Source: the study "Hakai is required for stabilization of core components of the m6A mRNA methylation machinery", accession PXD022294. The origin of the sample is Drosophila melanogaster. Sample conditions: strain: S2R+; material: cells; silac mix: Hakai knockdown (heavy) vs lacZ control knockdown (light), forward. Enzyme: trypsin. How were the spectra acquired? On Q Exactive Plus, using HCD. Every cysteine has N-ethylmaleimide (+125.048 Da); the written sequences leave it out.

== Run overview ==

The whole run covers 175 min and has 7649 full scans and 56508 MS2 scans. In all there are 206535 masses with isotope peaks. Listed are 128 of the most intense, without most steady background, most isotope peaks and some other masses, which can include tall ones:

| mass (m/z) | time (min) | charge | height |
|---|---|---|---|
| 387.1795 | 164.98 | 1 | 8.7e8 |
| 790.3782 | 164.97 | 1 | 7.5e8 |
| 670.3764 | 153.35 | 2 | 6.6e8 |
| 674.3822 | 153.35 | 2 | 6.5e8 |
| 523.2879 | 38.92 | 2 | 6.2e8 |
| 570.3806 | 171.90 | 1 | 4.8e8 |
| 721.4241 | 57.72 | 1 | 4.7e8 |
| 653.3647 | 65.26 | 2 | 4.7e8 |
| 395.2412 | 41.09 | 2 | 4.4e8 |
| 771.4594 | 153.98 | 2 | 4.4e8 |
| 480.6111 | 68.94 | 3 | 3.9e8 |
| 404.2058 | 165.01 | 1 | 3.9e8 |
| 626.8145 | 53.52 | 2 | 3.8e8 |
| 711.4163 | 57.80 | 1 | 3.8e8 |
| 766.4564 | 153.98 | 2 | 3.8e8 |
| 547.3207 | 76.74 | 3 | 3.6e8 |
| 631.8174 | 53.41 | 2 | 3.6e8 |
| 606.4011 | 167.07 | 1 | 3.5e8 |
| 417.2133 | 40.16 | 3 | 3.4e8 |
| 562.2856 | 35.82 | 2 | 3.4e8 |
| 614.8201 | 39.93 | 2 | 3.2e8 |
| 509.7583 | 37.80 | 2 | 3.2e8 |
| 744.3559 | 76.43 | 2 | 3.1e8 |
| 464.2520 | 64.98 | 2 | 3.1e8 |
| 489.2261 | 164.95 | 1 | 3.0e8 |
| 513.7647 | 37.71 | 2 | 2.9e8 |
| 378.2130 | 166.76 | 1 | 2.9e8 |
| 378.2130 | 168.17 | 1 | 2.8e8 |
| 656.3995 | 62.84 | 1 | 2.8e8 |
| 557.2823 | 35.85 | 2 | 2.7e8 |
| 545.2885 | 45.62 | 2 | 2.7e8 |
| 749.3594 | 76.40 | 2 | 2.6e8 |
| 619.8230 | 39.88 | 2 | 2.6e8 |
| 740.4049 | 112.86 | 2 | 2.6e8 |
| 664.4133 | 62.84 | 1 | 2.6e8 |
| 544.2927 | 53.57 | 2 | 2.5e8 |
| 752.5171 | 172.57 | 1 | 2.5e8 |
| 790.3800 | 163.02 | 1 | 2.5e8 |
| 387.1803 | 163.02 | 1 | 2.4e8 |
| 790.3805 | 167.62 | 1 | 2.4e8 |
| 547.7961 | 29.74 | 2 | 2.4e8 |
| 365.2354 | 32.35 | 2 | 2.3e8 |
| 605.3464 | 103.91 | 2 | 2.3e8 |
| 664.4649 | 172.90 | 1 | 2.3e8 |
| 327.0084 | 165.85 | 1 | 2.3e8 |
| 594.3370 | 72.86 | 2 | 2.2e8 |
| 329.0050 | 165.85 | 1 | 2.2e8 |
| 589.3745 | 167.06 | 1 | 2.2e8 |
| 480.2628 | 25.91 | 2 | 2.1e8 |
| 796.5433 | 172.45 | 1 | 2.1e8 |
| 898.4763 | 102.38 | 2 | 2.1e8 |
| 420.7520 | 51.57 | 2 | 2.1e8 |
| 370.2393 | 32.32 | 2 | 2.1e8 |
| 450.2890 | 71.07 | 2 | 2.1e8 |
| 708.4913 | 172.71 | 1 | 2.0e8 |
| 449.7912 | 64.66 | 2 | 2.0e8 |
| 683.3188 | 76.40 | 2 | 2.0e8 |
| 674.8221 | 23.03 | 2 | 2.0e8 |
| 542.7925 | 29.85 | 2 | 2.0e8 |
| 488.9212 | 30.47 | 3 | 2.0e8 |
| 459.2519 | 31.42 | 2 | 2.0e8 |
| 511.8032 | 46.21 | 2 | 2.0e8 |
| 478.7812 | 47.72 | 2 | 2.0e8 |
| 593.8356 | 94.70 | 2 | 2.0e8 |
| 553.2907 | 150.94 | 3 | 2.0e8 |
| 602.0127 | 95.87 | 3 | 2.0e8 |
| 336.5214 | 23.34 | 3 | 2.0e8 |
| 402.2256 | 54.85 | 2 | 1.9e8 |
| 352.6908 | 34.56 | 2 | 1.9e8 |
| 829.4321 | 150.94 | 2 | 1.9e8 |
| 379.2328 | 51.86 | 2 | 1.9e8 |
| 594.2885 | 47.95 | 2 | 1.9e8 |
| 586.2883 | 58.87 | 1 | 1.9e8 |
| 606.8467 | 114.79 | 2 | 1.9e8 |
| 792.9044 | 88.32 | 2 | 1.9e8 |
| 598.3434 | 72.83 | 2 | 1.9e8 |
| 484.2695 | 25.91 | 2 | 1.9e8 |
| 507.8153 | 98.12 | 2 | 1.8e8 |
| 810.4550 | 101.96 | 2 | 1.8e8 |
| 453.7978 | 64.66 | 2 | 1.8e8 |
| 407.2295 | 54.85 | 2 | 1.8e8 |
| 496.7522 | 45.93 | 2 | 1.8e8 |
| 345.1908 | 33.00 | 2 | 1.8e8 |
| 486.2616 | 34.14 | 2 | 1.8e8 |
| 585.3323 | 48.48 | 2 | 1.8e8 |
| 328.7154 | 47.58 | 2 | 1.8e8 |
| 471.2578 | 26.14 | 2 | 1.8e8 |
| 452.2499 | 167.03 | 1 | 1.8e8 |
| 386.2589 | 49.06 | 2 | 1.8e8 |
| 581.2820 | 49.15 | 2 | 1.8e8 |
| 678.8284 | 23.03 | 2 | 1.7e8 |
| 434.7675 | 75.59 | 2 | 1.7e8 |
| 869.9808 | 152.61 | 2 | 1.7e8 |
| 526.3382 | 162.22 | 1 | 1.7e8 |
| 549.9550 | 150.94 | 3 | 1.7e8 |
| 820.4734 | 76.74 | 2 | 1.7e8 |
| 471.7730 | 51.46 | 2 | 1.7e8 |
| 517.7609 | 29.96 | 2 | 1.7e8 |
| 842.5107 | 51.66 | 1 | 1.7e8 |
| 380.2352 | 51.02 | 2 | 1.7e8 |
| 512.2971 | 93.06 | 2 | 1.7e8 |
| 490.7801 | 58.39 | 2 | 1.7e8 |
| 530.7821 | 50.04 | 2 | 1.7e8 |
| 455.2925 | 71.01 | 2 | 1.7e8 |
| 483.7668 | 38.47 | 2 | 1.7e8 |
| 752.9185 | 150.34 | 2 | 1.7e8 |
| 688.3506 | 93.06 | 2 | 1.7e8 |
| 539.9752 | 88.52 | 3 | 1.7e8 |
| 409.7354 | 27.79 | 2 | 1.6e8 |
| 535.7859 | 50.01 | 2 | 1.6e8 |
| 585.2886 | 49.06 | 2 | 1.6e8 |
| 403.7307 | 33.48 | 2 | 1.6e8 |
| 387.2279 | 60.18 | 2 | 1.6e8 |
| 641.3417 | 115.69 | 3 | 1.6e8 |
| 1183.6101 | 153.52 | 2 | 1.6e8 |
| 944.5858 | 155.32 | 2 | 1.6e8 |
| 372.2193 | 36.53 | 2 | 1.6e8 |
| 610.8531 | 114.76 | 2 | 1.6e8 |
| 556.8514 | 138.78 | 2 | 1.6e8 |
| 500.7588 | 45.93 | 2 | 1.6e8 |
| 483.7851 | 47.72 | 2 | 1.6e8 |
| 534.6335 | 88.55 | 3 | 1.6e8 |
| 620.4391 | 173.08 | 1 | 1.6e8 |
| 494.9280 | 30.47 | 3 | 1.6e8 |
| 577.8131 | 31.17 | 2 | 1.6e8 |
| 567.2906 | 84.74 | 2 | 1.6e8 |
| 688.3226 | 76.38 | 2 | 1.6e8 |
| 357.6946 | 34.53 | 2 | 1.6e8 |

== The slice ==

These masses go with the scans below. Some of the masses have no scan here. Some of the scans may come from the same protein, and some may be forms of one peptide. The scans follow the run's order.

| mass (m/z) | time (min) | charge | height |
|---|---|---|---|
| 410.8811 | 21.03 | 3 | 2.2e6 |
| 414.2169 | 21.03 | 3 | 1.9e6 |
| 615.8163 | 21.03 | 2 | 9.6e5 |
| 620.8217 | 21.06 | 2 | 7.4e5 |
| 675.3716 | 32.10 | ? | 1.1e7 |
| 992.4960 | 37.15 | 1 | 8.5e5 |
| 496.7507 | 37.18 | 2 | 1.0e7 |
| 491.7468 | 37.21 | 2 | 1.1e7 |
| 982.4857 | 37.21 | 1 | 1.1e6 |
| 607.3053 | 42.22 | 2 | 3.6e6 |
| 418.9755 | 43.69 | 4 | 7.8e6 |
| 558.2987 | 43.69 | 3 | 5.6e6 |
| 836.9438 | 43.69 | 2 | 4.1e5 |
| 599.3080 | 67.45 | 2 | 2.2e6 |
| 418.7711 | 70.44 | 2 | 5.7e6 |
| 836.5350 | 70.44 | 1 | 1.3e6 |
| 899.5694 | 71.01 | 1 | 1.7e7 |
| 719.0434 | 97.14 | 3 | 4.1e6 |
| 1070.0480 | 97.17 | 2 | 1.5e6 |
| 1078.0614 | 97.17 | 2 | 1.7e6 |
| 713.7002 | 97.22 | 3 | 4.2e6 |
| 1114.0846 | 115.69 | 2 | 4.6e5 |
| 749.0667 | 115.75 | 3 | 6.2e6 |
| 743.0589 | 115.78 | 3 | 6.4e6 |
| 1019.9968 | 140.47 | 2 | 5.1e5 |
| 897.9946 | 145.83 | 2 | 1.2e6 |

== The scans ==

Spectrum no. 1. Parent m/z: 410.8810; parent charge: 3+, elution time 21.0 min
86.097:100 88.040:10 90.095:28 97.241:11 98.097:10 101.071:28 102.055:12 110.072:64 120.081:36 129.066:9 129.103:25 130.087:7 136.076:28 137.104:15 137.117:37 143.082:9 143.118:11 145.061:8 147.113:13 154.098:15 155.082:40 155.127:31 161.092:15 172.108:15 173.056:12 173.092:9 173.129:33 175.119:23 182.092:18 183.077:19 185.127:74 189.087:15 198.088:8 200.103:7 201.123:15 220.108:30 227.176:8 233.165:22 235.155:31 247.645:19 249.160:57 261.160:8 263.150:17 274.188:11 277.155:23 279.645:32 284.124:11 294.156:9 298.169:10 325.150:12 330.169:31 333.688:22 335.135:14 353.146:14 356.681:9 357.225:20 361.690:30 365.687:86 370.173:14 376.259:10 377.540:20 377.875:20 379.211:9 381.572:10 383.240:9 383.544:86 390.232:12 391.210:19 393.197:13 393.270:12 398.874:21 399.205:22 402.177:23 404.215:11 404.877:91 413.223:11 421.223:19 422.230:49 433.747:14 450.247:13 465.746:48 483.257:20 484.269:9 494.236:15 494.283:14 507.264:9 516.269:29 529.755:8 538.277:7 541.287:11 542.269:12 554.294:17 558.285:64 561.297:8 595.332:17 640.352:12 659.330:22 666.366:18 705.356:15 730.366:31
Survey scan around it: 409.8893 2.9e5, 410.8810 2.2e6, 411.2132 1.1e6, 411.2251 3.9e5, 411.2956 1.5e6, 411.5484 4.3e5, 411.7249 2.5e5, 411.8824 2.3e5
Match: QATSIATHM[Oxidation]VR, probability 99%
Peak assignments: 86.097 is imm L/I; 101.071 is a1+; 110.072 is imm H; 172.108 is a2+; 175.119 is y1+; 182.092 is b2-H2O+; 183.077 is b2-NH3+; 200.103 is b2+; 247.645 is y4-CH4SO++; 274.188 is y2+; 279.645 is y4++; 284.124 is b3-NH3+; 298.169 is y5-CH4SO++; 330.169 is y5++; 333.688 is y6-CH4SO++; 356.681 is y6-H2O++; 357.225 is y3-CH4SO+; 365.687 is y6++; 370.173 is b4-H2O+; 390.232 is y7-CH4SO++; 404.877 is p-H2O+++; 413.223 is y7-H2O++; 421.223 is y3+; 422.230 is y7++; 433.747 is y8-CH4SO++; 465.746 is y8++; 483.257 is b5-H2O+; 484.269 is y9-CH4SO++; 494.283 is y4-CH4SO+; 507.264 is y9-H2O++; 516.269 is y9++; 554.294 is b6-H2O+; 558.285 is y4+; 595.332 is y5-CH4SO+; 659.330 is y5+; 666.366 is y6-CH4SO+; 730.366 is y6+

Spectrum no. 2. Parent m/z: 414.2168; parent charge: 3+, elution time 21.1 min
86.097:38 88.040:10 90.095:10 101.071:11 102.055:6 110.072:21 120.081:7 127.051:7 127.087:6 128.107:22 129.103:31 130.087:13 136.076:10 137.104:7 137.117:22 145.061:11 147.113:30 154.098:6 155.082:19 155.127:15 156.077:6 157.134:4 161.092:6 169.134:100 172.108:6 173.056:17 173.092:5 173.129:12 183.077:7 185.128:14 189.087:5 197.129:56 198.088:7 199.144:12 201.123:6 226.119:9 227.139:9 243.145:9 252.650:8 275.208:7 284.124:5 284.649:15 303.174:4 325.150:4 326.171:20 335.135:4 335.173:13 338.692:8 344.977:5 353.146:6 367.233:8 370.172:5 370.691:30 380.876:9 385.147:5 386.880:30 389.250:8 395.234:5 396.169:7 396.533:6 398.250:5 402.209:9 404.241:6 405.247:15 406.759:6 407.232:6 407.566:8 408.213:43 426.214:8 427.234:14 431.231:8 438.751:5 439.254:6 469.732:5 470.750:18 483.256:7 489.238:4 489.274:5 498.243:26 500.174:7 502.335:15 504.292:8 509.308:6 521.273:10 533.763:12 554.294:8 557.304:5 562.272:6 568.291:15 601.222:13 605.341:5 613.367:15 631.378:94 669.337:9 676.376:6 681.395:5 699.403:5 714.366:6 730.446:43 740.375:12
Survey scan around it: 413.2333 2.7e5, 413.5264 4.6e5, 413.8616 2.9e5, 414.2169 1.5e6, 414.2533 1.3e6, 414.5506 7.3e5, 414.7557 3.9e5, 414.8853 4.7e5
Against scan 1, the neutral mass is about 10.01 Da heavier. Moved by the same mass, divided by the ion's charge: scan 1's y1+ to 185.128, y3+ to 431.231, y4+ to 568.291, y4++ to 284.649, y5+ to 669.337.
Match: QATSIATHM[Oxidation]VR[Label:13C(6)15N(4)], probability 99%
Peak assignments: 86.097 is imm L/I; 101.071 is a1+; 110.072 is imm H; 172.108 is a2+; 183.077 is b2-NH3+; 185.128 is y1+; 252.650 is y4-CH4SO++; 284.124 is b3-NH3+; 284.649 is y4++; 303.174 is y5-CH4SO++; 326.171 is y5-H2O++; 335.173 is y5++; 338.692 is y6-CH4SO++; 367.233 is y3-CH4SO+; 370.172 is b4-H2O+; 370.691 is y6++; 395.234 is y7-CH4SO++; 408.213 is p-H2O+++; 427.234 is y7++; 431.231 is y3+; 438.751 is y8-CH4SO++; 470.750 is y8++; 483.256 is b5-H2O+; 489.274 is y9-CH4SO++; 504.292 is y4-CH4SO+; 521.273 is y9++; 554.294 is b6-H2O+; 568.291 is y4+; 605.341 is y5-CH4SO+; 669.337 is y5+; 676.376 is y6-CH4SO+; 740.375 is y6+

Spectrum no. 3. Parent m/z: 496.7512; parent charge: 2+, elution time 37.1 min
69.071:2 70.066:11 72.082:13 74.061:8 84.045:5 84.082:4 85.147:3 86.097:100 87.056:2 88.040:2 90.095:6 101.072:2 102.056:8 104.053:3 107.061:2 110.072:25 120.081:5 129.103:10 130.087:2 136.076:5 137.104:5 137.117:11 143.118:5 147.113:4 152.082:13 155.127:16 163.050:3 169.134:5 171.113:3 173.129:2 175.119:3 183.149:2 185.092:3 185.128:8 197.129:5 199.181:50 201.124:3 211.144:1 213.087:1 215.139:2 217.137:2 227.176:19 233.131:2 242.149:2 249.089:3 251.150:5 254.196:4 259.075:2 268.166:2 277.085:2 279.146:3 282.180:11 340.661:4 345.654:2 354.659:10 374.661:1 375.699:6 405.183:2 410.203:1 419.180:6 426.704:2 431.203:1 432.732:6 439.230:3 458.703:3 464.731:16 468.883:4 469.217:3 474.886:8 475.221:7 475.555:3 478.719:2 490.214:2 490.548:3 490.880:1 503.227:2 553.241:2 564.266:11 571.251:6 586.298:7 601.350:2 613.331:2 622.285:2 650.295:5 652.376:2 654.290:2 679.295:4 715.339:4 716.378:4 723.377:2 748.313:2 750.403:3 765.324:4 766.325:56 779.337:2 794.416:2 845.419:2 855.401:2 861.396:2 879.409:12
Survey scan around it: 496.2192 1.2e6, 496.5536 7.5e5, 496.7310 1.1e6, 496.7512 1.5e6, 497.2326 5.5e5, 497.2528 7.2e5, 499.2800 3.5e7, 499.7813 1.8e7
Match: ILSDSYER[Label:13C(6)15N(4)], probability 99%
Peak assignments: 84.045 is imm E-H2O; 86.097 is imm L/I; 88.040 is imm D; 102.056 is imm E; 136.076 is imm Y; 173.129 is internal LS-CO; 185.128 is y1+; 199.181 is a2+; 201.124 is internal LS; 227.176 is b2+; 374.661 is y6-H2O++; 431.203 is y7-H2O++; 564.266 is y4+; 679.295 is y5+; 748.313 is y6-H2O+; 766.325 is y6+; 861.396 is y7-H2O+; 879.409 is y7+

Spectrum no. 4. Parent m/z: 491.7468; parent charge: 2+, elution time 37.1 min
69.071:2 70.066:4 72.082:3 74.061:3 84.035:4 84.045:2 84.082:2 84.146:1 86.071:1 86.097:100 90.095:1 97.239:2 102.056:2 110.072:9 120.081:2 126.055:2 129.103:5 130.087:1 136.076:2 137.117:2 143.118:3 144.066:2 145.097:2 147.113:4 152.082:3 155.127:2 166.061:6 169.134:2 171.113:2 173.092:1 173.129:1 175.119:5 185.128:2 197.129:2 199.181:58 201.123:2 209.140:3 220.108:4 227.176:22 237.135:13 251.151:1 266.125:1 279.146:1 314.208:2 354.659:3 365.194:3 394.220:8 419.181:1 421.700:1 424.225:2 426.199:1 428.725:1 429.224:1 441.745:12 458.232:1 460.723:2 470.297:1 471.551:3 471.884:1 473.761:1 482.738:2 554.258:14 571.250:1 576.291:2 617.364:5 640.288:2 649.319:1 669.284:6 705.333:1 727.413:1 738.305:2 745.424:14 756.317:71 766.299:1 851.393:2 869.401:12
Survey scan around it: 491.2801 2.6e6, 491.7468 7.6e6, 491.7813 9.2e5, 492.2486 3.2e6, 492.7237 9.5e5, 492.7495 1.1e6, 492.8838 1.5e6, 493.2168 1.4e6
Compared with scan 3, the neutral mass is about 10.01 Da lighter. Shared peaks include that scan's b2+. Shifted by that mass: that scan's y1+ to 175.119, y4+ to 554.258, y5+ to 669.284, y6+ to 756.317, y7+ to 869.401.
Match: ILSDSYER, probability 99%
Peak assignments: 84.045 is imm E-H2O; 86.097 is imm L/I; 102.056 is imm E; 136.076 is imm Y; 173.129 is internal LS-CO; 175.119 is y1+; 199.181 is a2+; 201.123 is internal LS; 227.176 is b2+; 314.208 is b3+; 426.199 is y7-H2O++; 482.738 is p-H2O++; 554.258 is y4+; 669.284 is y5+; 738.305 is y6-H2O+; 756.317 is y6+; 851.393 is y7-H2O+; 869.401 is y7+

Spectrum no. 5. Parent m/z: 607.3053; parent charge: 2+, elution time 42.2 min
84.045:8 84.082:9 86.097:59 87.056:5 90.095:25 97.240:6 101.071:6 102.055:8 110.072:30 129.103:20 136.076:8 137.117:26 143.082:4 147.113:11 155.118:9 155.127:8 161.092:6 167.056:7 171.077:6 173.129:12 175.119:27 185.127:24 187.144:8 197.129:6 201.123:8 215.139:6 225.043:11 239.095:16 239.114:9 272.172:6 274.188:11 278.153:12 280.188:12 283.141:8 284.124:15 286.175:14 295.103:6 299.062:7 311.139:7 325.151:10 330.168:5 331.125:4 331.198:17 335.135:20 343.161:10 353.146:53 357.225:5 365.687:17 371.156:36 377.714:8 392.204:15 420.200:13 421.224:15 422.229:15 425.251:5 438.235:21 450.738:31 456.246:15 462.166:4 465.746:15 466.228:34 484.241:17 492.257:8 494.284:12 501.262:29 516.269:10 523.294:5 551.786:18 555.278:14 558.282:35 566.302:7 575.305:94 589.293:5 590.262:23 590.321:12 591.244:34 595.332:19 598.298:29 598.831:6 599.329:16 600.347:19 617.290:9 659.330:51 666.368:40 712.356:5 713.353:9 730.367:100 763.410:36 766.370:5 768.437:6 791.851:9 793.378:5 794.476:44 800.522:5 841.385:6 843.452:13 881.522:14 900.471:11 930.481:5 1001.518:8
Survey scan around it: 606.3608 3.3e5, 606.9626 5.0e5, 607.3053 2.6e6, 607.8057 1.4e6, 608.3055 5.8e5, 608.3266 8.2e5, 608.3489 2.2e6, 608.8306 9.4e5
Against scan 1, this peptide measures about 17.03 Da lighter. Recurring here: that scan's y4+, y5+, y5++, y6+, y6++, y7++, y8++ and y9++.
Match: [Gln->pyro-Glu]-QATSIATHM[Oxidation]VR, probability 99%
Peak assignments: 84.045 is a1+; 86.097 is imm L/I; 101.071 is imm Q; 110.072 is imm H; 175.119 is y1+; 274.188 is y2+; 284.124 is b3+; 286.175 is internal IAT; 330.168 is y5++; 343.161 is a4+; 353.146 is b4-H2O+; 357.225 is y3-CH4SO+; 365.687 is y6++; 371.156 is b4+; 421.224 is y3+; 422.229 is y7++; 456.246 is a5+; 465.746 is y8++; 466.228 is b5-H2O+; 484.241 is b5+; 494.284 is y4-CH4SO+; 516.269 is y9++; 551.786 is y10++; 555.278 is b6+; 558.282 is y4+; 575.305 is p-CH4SO++; 595.332 is y5-CH4SO+; 598.298 is p-H2O++; 659.330 is y5+; 666.368 is y6-CH4SO+; 712.356 is y6-H2O+; 730.367 is y6+; 793.378 is b8+; 843.452 is y7+; 930.481 is y8+

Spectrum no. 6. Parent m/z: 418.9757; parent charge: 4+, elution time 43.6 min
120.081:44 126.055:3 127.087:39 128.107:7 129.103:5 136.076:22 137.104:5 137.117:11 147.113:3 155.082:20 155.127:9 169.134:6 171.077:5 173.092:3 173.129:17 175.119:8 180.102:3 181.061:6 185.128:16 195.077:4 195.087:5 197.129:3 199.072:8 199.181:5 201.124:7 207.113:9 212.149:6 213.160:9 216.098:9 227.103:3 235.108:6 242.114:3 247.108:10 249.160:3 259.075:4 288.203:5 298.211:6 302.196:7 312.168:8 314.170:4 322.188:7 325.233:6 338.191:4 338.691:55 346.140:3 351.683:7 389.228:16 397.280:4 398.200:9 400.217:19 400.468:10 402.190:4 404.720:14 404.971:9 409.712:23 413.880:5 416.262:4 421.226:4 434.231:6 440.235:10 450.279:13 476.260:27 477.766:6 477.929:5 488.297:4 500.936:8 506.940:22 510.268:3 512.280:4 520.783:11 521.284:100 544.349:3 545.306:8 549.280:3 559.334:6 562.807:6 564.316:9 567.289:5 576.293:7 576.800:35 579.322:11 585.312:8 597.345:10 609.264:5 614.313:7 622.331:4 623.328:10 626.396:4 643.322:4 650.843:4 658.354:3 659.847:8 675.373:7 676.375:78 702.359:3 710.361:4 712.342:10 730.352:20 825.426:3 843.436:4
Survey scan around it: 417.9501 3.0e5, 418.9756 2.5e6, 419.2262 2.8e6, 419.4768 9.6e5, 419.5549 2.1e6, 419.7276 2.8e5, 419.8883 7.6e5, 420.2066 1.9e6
Match: GPSLGHTAYIPEK[Label:13C(6)15N(2)]ER[Label:13C(6)15N(4)], probability 99%
Peak assignments: 127.087 is a2+; 136.076 is imm Y; 155.082 is b2+; 185.128 is y1+; 242.114 is b3+; 314.170 is y2+; 338.691 is y5++; 404.720 is y14++++; 404.971 is y14++++ isotope; 421.226 is y10+++; 440.235 is y11+++; 450.279 is y3+; 477.929 is y12+++; 506.940 is y13+++; 512.280 is y8++; 521.284 is a6+; 549.280 is b6+; 562.807 is y9++; 579.322 is y4+; 622.331 is y10-H2O++; 650.843 is y11-H2O++; 659.847 is y11++; 676.375 is y5+

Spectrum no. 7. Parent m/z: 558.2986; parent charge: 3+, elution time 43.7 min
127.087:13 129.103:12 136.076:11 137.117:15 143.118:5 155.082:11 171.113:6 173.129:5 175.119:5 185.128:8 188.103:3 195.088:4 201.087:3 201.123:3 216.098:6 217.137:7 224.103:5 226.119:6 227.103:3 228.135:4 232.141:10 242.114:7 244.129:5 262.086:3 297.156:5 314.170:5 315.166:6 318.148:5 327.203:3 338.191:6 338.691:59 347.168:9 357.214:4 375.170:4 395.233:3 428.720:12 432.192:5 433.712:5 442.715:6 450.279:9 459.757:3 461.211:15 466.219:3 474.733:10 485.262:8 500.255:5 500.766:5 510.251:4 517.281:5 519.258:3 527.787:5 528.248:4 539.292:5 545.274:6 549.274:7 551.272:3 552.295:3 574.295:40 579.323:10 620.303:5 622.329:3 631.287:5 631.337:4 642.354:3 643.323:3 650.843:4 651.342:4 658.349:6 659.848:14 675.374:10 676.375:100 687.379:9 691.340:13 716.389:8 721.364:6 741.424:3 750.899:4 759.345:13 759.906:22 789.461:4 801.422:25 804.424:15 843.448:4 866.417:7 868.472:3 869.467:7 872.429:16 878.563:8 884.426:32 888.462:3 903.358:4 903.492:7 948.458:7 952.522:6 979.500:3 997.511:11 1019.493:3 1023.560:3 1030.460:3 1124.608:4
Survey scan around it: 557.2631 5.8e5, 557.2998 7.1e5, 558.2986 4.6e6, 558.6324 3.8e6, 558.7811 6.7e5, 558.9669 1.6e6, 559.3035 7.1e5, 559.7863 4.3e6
The same neutral mass as scan 6, at another charge and at about the same time. The peaks in common include scan 6's b6+, y1+, y2+, y3+, y4+, y5+, y5++ and y11++.
Match: GPSLGHTAYIPEK[Label:13C(6)15N(2)]ER[Label:13C(6)15N(4)], probability 99%
Peak assignments: 127.087 is a2+; 136.076 is imm Y; 143.118 is internal LG-CO; 155.082 is b2+; 171.113 is internal LG; 173.129 is internal SL-CO; 185.128 is y1+; 195.088 is internal GH; 201.123 is internal SL; 224.103 is b3-H2O+; 227.103 is internal PE; 242.114 is b3+; 314.170 is y2+; 338.691 is y5++; 395.233 is y6++; 433.712 is b9-H2O++; 442.715 is b9++; 450.279 is y3+; 539.292 is y14+++; 549.274 is b6+; 552.295 is p-H2O+++; 579.323 is y4+; 622.329 is y10-H2O++; 631.337 is y10++; 650.843 is y11-H2O++; 651.342 is y11-H2O++ isotope; 659.848 is y11++; 676.375 is y5+; 716.389 is y12++; 721.364 is b8+; 750.899 is y13-H2O++; 759.906 is y13++; 789.461 is y6+; 866.417 is b9-H2O+; 884.426 is b9+; 952.522 is y7+; 979.500 is b10-H2O+; 997.511 is b10+; 1023.560 is y8+; 1124.608 is y9+

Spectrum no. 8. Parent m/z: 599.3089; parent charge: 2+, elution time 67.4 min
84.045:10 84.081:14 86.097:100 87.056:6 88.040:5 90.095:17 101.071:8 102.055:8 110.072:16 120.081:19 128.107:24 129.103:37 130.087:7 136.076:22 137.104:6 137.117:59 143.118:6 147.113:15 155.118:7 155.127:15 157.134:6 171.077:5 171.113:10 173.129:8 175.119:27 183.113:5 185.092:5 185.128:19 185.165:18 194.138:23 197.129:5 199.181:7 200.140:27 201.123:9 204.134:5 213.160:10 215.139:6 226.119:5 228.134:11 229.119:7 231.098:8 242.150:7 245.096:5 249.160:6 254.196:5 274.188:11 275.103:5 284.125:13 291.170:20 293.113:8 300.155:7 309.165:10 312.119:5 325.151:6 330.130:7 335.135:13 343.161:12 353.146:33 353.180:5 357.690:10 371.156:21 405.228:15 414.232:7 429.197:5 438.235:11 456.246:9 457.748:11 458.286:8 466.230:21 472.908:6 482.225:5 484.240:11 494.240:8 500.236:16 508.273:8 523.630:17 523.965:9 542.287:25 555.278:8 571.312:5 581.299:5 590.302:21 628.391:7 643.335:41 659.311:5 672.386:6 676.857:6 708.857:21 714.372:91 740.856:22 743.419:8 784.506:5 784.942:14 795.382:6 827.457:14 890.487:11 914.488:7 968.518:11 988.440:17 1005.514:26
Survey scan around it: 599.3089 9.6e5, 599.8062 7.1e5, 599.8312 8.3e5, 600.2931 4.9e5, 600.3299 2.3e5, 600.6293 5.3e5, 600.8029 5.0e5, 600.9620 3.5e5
Compared with scan 5, the neutral mass is about 15.99 Da lighter. Shared peaks include that scan's b3+, b4+, b5+, b6+, y1+ and y2+. Moved by the same mass, divided by the ion's charge: that scan's y3+ to 405.228, y4+ to 542.287, y5+ to 643.335, y6+ to 714.372, y6++ to 357.690.
Match: [Gln->pyro-Glu]-QATSIATHMVR, probability 99%
Peak assignments: 84.045 is a1+; 86.097 is imm L/I; 101.071 is imm Q; 110.072 is imm H; 175.119 is y1+; 274.188 is y2+; 284.125 is b3+; 343.161 is a4+; 353.146 is b4-H2O+; 357.690 is y6++; 371.156 is b4+; 405.228 is y3+; 414.232 is y7++; 456.246 is a5+; 457.748 is y8++; 466.230 is b5-H2O+; 484.240 is b5+; 508.273 is y9++; 542.287 is y4+; 555.278 is b6+; 590.302 is p-H2O++; 643.335 is y5+; 714.372 is y6+; 827.457 is y7+; 914.488 is y8+

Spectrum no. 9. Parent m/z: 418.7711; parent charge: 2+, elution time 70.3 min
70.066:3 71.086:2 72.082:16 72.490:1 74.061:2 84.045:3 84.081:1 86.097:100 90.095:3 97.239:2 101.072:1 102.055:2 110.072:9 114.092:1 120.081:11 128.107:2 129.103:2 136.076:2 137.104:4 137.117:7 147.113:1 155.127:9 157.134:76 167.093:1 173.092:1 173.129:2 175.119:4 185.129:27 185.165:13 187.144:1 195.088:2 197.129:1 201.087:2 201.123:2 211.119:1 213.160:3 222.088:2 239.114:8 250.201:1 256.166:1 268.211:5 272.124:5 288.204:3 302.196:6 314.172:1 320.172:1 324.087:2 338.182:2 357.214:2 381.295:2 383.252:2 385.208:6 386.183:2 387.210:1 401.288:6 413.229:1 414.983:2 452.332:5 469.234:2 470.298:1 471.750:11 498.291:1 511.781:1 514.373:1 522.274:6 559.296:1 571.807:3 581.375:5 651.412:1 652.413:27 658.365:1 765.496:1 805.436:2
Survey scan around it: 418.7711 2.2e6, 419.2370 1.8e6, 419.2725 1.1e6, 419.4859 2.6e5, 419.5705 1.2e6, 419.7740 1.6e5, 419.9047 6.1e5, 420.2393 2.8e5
Match: ALAEALLK[Label:13C(6)15N(2)], probability 99%
Peak assignments: 84.045 is imm E-H2O; 86.097 is imm L/I; 102.055 is imm E; 137.117 is y1-H2O+; 155.127 is y1+; 157.134 is a2+; 173.092 is internal AE-CO; 185.129 is b2+; 201.087 is internal AE; 250.201 is y2-H2O+; 256.166 is b3+; 268.211 is y2+; 272.124 is internal AEA; 314.172 is internal LAE; 357.214 is a4+; 381.295 is y3+; 383.252 is y7++; 385.208 is b4+; 452.332 is y4+; 581.375 is y5+; 652.413 is y6+; 765.496 is y7+

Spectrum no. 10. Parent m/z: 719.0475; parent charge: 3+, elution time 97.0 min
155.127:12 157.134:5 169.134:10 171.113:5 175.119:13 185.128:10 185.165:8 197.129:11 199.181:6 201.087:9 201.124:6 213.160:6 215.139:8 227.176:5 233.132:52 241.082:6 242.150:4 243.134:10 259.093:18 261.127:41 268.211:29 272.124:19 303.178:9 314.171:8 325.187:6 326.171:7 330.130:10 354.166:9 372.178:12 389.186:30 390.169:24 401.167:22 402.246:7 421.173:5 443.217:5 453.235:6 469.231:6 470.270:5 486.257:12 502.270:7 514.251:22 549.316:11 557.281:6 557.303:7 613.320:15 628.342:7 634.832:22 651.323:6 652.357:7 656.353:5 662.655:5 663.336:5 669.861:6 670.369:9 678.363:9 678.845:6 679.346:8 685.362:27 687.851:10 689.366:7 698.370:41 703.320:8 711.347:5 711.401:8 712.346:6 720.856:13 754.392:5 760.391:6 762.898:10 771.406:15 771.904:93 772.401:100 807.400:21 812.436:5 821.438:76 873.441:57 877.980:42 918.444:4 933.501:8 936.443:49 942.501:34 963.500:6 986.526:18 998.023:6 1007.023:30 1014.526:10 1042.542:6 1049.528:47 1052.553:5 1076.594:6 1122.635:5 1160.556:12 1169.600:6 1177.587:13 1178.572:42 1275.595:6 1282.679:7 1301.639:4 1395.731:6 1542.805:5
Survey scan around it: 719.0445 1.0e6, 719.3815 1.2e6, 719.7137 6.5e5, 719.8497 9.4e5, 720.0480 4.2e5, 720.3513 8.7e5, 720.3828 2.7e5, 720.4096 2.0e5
Match: AAEELVFGTDK[Label:13C(6)15N(2)]ITSGASSDLK[Label:13C(6)15N(2)], probability 90%
Peak assignments: 155.127 is y1+; 185.165 is internal LV-CO; 197.129 is internal IT-H2O; 201.087 is internal AE; 213.160 is internal LV; 215.139 is internal IT; 241.082 is internal EE-H2O; 243.134 is internal EL; 259.093 is internal EE; 268.211 is y2+; 272.124 is b3+; 330.130 is internal AEE; 354.166 is internal EEL-H2O; 372.178 is internal EEL; 401.167 is b4+; 421.173 is internal FGTD; 443.217 is internal AEEL; 470.270 is y4+; 486.257 is a5+; 514.251 is b5+; 557.303 is y5+; 613.320 is b6+; 628.342 is y6+; 669.861 is y13++; 670.369 is y13++ isotope; 685.362 is y7+; 689.366 is y14-H2O++; 698.370 is y14++; 760.391 is b7+; 762.898 is y15-H2O++; 771.904 is y15++; 772.401 is y8+; 812.436 is y16-H2O++; 821.438 is y16++; 873.441 is y9+; 877.980 is y17++; 933.501 is y18-H2O++; 942.501 is y18++; 986.526 is y10+; 998.023 is y19-H2O++; 1007.023 is y19++; 1042.542 is y20++; 1122.635 is y11+; 1169.600 is b11+; 1282.679 is b12+; 1395.731 is y14+; 1542.805 is y15+

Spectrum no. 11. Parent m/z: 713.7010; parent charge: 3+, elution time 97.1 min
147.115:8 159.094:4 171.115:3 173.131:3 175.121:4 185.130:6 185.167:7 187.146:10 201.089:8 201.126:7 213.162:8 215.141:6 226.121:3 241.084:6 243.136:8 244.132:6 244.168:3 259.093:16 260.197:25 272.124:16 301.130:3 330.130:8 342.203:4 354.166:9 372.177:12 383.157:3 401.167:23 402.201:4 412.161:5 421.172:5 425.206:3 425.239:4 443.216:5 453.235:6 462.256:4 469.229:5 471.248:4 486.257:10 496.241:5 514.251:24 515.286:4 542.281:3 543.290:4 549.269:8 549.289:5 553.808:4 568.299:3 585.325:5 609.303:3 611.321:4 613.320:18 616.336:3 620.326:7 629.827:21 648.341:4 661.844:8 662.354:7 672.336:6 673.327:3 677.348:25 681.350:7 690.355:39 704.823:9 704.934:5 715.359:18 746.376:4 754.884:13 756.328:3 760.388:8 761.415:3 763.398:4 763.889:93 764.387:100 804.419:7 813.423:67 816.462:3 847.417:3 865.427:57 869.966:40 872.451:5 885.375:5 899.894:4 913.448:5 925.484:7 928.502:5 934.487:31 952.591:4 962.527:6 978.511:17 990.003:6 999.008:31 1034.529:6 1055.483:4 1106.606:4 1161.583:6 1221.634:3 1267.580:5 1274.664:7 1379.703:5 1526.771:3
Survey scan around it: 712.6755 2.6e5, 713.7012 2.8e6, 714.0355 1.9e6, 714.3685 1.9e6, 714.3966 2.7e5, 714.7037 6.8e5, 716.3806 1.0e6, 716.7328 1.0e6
Compared with scan 10, this peptide measures about 16.04 Da lighter. Recurring here: scan 10's b3+, b4+, b5+, b6+ and b7+. Moved by the same mass, divided by the ion's charge: scan 10's y11+ to 1106.606, y13++ to 661.844, y14+ to 1379.703, y14++ to 690.355, y15+ to 1526.771.
Match: AAEELVFGTDKITSGASSDLK, probability 99%
Peak assignments: 147.115 is y1+; 185.167 is internal LV-CO; 187.146 is internal IT-CO; 201.089 is internal AE; 213.162 is internal LV; 215.141 is internal IT; 241.084 is internal EE-H2O; 243.136 is internal EL; 244.132 is a3+; 259.093 is internal EE; 260.197 is y2+; 272.124 is b3+; 330.130 is internal AEE; 342.203 is internal ELV; 354.166 is internal EEL-H2O; 372.177 is internal EEL; 383.157 is b4-H2O+; 401.167 is b4+; 402.201 is internal GTDK; 421.172 is internal FGTD; 443.216 is internal AEEL; 462.256 is y4+; 471.248 is internal EELV; 486.257 is a5+; 496.241 is b5-H2O+; 514.251 is b5+; 549.289 is y5+; 553.808 is y11++; 585.325 is a6+; 611.321 is y12++; 613.320 is b6+; 620.326 is y6+; 661.844 is y13++; 677.348 is y7+; 681.350 is y14-H2O++; 690.355 is y14++; 754.884 is y15-H2O++; 760.388 is b7+; 763.889 is y15++; 764.387 is y15++ isotope; 804.419 is y16-H2O++; 813.423 is y16++; 847.417 is y9-H2O+; 865.427 is y9+; 869.966 is y17++; 925.484 is y18-H2O++; 934.487 is y18++; 978.511 is y10+; 990.003 is y19-H2O++; 999.008 is y19++; 1034.529 is y20++; 1106.606 is y11+; 1161.583 is b11+; 1221.634 is y12+; 1274.664 is b12+; 1379.703 is y14+; 1526.771 is y15+

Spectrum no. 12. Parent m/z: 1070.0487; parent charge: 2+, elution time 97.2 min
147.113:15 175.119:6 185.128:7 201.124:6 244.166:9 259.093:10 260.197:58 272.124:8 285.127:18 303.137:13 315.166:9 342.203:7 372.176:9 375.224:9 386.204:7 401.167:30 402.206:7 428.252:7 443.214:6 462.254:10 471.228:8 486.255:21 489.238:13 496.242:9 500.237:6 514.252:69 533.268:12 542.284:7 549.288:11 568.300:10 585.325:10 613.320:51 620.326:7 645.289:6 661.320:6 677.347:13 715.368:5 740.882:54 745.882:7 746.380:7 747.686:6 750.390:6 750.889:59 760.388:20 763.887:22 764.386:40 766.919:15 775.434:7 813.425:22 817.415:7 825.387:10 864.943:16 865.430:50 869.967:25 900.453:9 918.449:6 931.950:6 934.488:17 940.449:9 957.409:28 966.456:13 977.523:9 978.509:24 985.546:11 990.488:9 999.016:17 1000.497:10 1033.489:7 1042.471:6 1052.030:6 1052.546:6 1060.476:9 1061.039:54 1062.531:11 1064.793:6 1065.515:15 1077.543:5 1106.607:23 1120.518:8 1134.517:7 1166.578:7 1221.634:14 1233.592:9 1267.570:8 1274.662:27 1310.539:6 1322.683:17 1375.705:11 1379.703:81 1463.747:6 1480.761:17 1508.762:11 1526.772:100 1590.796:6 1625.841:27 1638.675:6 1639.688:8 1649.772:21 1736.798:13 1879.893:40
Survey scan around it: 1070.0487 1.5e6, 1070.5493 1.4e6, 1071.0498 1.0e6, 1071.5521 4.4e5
Same neutral mass as scan 11, in a different charge state and at about the same time. The peaks in common include scan 11's y12+, y14+, y15+, y15++, y16++, y17++, y18++ and y19++.
Match: AAEELVFGTDKITSGASSDLK, probability 99%
Peak assignments: 147.113 is y1+; 259.093 is internal EE; 260.197 is y2+; 272.124 is b3+; 342.203 is internal ELV; 372.176 is internal EEL; 375.224 is y3+; 401.167 is b4+; 443.214 is internal AEEL; 462.254 is y4+; 486.255 is a5+; 496.242 is b5-H2O+; 514.252 is b5+; 549.288 is y5+; 585.325 is a6+; 613.320 is b6+; 620.326 is y6+; 677.347 is y7+; 760.388 is b7+; 763.887 is y15++; 764.386 is y8+; 813.425 is y16++; 817.415 is b8+; 865.430 is y9+; 869.967 is y17++; 900.453 is b9-H2O+; 934.488 is y18++; 940.449 is b19++; 978.509 is y10+; 990.488 is y19-NH3++; 999.016 is y19++; 1033.489 is b10+; 1061.039 is p-H2O++; 1106.607 is y11+; 1221.634 is y12+; 1274.662 is b12+; 1322.683 is y13+; 1375.705 is b13+; 1379.703 is y14+; 1508.762 is y15-H2O+; 1526.772 is y15+; 1590.796 is b16+; 1625.841 is y16+; 1879.893 is b19+

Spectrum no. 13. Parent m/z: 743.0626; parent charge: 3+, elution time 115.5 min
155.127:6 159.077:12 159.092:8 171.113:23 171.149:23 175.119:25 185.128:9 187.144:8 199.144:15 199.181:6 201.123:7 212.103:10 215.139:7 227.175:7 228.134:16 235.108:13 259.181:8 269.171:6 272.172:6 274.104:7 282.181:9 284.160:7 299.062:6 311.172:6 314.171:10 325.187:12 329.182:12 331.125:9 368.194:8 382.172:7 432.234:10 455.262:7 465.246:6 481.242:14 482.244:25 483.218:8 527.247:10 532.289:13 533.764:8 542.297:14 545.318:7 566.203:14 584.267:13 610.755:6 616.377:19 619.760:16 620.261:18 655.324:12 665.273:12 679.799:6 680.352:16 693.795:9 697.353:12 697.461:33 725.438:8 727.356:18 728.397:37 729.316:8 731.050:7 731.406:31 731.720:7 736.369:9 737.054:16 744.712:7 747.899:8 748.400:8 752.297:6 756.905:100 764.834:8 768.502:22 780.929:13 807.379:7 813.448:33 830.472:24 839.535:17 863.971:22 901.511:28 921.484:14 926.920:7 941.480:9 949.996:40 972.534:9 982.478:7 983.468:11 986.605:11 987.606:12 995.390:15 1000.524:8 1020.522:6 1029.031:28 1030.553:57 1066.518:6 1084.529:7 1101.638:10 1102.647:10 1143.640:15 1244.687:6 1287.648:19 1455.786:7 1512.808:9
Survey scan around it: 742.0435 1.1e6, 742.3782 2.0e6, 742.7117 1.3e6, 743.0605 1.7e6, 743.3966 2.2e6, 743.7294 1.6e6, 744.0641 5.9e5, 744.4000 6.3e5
Match: GLGTGDTLGPNTIEAVDAEIKR, probability 99%
Peak assignments: 159.077 is internal GT; 171.113 is b2+; 175.119 is y1+; 187.144 is internal TL-CO; 212.103 is internal PN; 215.139 is internal TL; 228.134 is b3+; 274.104 is internal TGD; 311.172 is b4-H2O+; 314.171 is internal IEA; 329.182 is b4+; 331.125 is internal GTGD; 368.194 is b5-H2O+; 483.218 is b6-H2O+; 584.267 is b7-H2O+; 616.377 is y5+; 697.353 is b8-H2O+; 728.397 is y13++; 731.406 is y6+; 737.054 is p-H2O+++; 747.899 is y14-H2O++; 748.400 is y14-H2O++ isotope; 756.905 is y14++; 813.448 is y15++; 830.472 is y7+; 863.971 is y16++; 901.511 is y8+; 921.484 is y17++; 941.480 is y18-NH3++; 949.996 is y18++; 1000.524 is y19++; 1020.522 is y20-NH3++; 1029.031 is y20++; 1030.553 is y9+; 1066.518 is b12-H2O+; 1084.529 is b12+; 1143.640 is y10+; 1244.687 is y11+; 1455.786 is y13+; 1512.808 is y14+

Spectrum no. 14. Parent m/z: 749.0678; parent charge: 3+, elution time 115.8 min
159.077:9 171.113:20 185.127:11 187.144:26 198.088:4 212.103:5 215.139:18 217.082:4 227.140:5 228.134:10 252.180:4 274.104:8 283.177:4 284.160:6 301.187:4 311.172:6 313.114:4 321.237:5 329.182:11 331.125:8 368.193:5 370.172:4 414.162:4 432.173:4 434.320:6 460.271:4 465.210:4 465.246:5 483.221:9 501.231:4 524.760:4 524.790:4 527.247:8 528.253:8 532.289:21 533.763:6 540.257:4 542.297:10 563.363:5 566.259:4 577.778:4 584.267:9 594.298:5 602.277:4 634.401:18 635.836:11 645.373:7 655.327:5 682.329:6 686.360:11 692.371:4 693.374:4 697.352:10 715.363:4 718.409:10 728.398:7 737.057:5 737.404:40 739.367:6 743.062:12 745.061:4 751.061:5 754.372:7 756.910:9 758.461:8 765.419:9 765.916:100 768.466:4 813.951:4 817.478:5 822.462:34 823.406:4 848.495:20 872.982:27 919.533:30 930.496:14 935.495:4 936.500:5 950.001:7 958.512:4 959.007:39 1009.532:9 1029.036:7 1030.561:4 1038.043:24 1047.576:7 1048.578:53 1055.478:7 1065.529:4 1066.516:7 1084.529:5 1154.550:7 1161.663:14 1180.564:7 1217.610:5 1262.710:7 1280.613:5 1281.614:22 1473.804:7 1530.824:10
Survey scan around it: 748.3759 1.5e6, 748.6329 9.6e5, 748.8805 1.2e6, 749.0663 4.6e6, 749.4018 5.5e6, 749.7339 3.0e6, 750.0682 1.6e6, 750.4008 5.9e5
Against scan 13, this peptide measures about 18.02 Da heavier. The peaks in common include scan 13's b2+, b3+, b4+ and b12+. Moved by the same mass: scan 13's y5+ to 634.401, y7+ to 848.495, y8+ to 919.533, y9+ to 1048.578, y10+ to 1161.663.
Match: GLGTGDTLGPNTIEAVDAEIK[Label:13C(6)15N(2)]R[Label:13C(6)15N(4)], probability 99%
Peak assignments: 159.077 is internal GT; 171.113 is b2+; 185.127 is y1+; 187.144 is internal TL-CO; 212.103 is internal PN; 215.139 is internal TL; 217.082 is internal DT; 228.134 is b3+; 274.104 is internal TGD; 301.187 is a4+; 311.172 is b4-H2O+; 321.237 is y2+; 329.182 is b4+; 331.125 is internal GTGD; 368.193 is b5-H2O+; 370.172 is internal GPNT; 434.320 is y3+; 460.271 is y8++; 483.221 is b6-H2O+; 501.231 is b6+; 524.790 is y9++; 563.363 is y4+; 584.267 is b7-H2O+; 602.277 is b7+; 634.401 is y5+; 697.352 is b8-H2O+; 715.363 is b8+; 728.398 is y13-H2O++; 737.404 is y13++; 743.062 is p-H2O+++; 754.372 is b9-H2O+; 756.910 is y14-H2O++; 765.916 is y14++; 813.951 is y15-NH3++; 822.462 is y15++; 848.495 is y7+; 872.982 is y16++; 919.533 is y8+; 930.496 is y17++; 950.001 is y18-H2O++; 959.007 is y18++; 1009.532 is y19++; 1029.036 is y20-H2O++; 1030.561 is y9-H2O+; 1038.043 is y20++; 1048.578 is y9+; 1066.516 is b12-H2O+; 1084.529 is b12+; 1161.663 is y10+; 1262.710 is y11+; 1473.804 is y13+; 1530.824 is y14+

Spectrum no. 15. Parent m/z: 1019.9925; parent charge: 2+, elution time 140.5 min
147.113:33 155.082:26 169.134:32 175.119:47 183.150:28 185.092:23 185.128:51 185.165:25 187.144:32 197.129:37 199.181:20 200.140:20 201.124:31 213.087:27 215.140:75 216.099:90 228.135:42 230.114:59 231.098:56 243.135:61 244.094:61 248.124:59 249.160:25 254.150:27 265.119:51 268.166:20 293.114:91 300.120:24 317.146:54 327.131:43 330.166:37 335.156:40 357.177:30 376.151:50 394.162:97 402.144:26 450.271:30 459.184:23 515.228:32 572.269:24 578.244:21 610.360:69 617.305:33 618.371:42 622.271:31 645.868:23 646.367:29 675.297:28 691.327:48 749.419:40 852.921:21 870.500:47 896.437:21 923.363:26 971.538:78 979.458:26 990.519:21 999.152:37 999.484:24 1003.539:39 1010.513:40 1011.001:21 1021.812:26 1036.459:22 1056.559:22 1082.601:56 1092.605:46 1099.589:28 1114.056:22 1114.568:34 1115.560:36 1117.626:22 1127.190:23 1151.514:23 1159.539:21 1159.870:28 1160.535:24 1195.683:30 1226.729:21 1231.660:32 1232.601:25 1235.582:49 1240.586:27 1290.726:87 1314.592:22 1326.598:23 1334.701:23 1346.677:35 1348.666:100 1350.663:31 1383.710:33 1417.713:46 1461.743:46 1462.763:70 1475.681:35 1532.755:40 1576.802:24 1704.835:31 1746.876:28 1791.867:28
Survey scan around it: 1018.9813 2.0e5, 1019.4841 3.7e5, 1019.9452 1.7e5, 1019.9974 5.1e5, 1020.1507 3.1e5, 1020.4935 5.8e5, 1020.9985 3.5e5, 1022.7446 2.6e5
Match: YETLDADDIKAILNESQT, probability 99%
Peak assignments: 230.114 is y2-H2O+; 231.098 is y2-NH3+; 248.124 is y2+; 265.119 is a2+; 293.114 is b2+; 317.146 is y3-H2O+; 330.166 is internal TLD; 335.156 is y3+; 357.177 is internal LNE; 376.151 is b3-H2O+; 394.162 is b3+; 459.184 is internal NESQ; 578.244 is y5+; 622.271 is b5+; 675.297 is b6-H2O+; 691.327 is y6+; 852.921 is b15++; 896.437 is b16++; 923.363 is b8+; 1003.539 is y9+; 1231.660 is y11+; 1235.582 is b11+; 1346.677 is y12+; 1348.666 is b12+; 1417.713 is y13+; 1461.743 is b13+; 1532.755 is y14+; 1704.835 is b15+; 1746.876 is y16+; 1791.867 is b16+

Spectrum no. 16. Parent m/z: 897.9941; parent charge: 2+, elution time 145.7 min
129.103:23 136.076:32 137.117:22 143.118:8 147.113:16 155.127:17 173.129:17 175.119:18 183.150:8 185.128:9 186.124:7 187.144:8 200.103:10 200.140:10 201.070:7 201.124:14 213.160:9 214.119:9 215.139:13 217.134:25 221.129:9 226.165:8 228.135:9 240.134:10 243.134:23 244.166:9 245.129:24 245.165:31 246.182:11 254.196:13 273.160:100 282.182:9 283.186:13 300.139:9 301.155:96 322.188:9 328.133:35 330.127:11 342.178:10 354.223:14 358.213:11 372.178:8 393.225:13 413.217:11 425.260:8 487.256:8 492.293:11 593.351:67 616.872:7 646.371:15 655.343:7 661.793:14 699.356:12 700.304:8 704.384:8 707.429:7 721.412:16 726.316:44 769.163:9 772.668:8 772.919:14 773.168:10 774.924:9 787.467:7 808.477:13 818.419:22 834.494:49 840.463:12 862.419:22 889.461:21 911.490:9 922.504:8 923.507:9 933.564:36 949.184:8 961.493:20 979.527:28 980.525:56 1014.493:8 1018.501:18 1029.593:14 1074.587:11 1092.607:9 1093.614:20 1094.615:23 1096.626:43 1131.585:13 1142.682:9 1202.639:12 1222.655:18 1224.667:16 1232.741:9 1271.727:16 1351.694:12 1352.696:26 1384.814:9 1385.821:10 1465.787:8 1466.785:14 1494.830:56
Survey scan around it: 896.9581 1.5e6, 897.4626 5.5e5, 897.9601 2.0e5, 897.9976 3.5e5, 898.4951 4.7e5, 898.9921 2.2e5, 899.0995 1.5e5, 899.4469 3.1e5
Match: no peptide assigned

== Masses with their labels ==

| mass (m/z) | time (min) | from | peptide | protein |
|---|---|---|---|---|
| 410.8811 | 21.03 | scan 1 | QATSIATHM[Oxidation]VR | YME1L |
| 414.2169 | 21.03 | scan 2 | QATSIATHM[Oxidation]VR[Label:13C(6)15N(4)] | YME1L |
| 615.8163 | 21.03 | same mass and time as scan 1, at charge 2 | QATSIATHM[Oxidation]VR | YME1L |
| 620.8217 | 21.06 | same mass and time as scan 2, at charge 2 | QATSIATHM[Oxidation]VR[Label:13C(6)15N(4)] | YME1L |
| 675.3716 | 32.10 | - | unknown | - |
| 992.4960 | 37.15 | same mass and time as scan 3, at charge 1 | ILSDSYER[Label:13C(6)15N(4)] | YME1L |
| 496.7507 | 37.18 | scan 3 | ILSDSYER[Label:13C(6)15N(4)] | YME1L |
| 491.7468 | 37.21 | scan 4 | ILSDSYER | YME1L |
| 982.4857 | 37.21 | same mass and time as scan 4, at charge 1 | ILSDSYER | YME1L |
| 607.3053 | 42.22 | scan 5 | [Gln->pyro-Glu]-QATSIATHM[Oxidation]VR | YME1L |
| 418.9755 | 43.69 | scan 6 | GPSLGHTAYIPEK[Label:13C(6)15N(2)]ER[Label:13C(6)15N(4)] | YME1L |
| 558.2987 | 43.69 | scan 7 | GPSLGHTAYIPEK[Label:13C(6)15N(2)]ER[Label:13C(6)15N(4)] | YME1L |
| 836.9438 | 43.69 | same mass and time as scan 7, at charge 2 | GPSLGHTAYIPEK[Label:13C(6)15N(2)]ER[Label:13C(6)15N(4)] | YME1L |
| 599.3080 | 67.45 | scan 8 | [Gln->pyro-Glu]-QATSIATHMVR | YME1L |
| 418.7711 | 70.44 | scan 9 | ALAEALLK[Label:13C(6)15N(2)] | YME1L |
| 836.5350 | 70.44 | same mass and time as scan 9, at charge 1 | ALAEALLK[Label:13C(6)15N(2)] | YME1L |
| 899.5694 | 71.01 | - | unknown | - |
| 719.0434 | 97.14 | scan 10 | AAEELVFGTDK[Label:13C(6)15N(2)]ITSGASSDLK[Label:13C(6)15N(2)] | YME1L |
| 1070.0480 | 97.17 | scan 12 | AAEELVFGTDKITSGASSDLK | YME1L |
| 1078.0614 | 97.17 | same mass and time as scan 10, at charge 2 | AAEELVFGTDK[Label:13C(6)15N(2)]ITSGASSDLK[Label:13C(6)15N(2)] | YME1L |
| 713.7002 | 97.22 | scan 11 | AAEELVFGTDKITSGASSDLK | YME1L |
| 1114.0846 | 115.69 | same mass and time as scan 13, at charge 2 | GLGTGDTLGPNTIEAVDAEIKR | YME1L |
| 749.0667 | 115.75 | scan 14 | GLGTGDTLGPNTIEAVDAEIK[Label:13C(6)15N(2)]R[Label:13C(6)15N(4)] | YME1L |
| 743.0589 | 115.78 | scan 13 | GLGTGDTLGPNTIEAVDAEIKR | YME1L |
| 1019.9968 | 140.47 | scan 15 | YETLDADDIKAILNESQT | YME1L |
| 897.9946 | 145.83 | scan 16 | unknown | - |

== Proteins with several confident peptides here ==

- Scans 1, 2, 3, 4, 5, 6, 7, 8, 9, 10, 11, 12, 13, 14 and 15: 7 peptides of ATP-dependent zinc metalloprotease YME1L (YME1L, F3YDF1). These scans cover residues 589-603, 623-654, 672-701 and 715-740 of its 740 residues.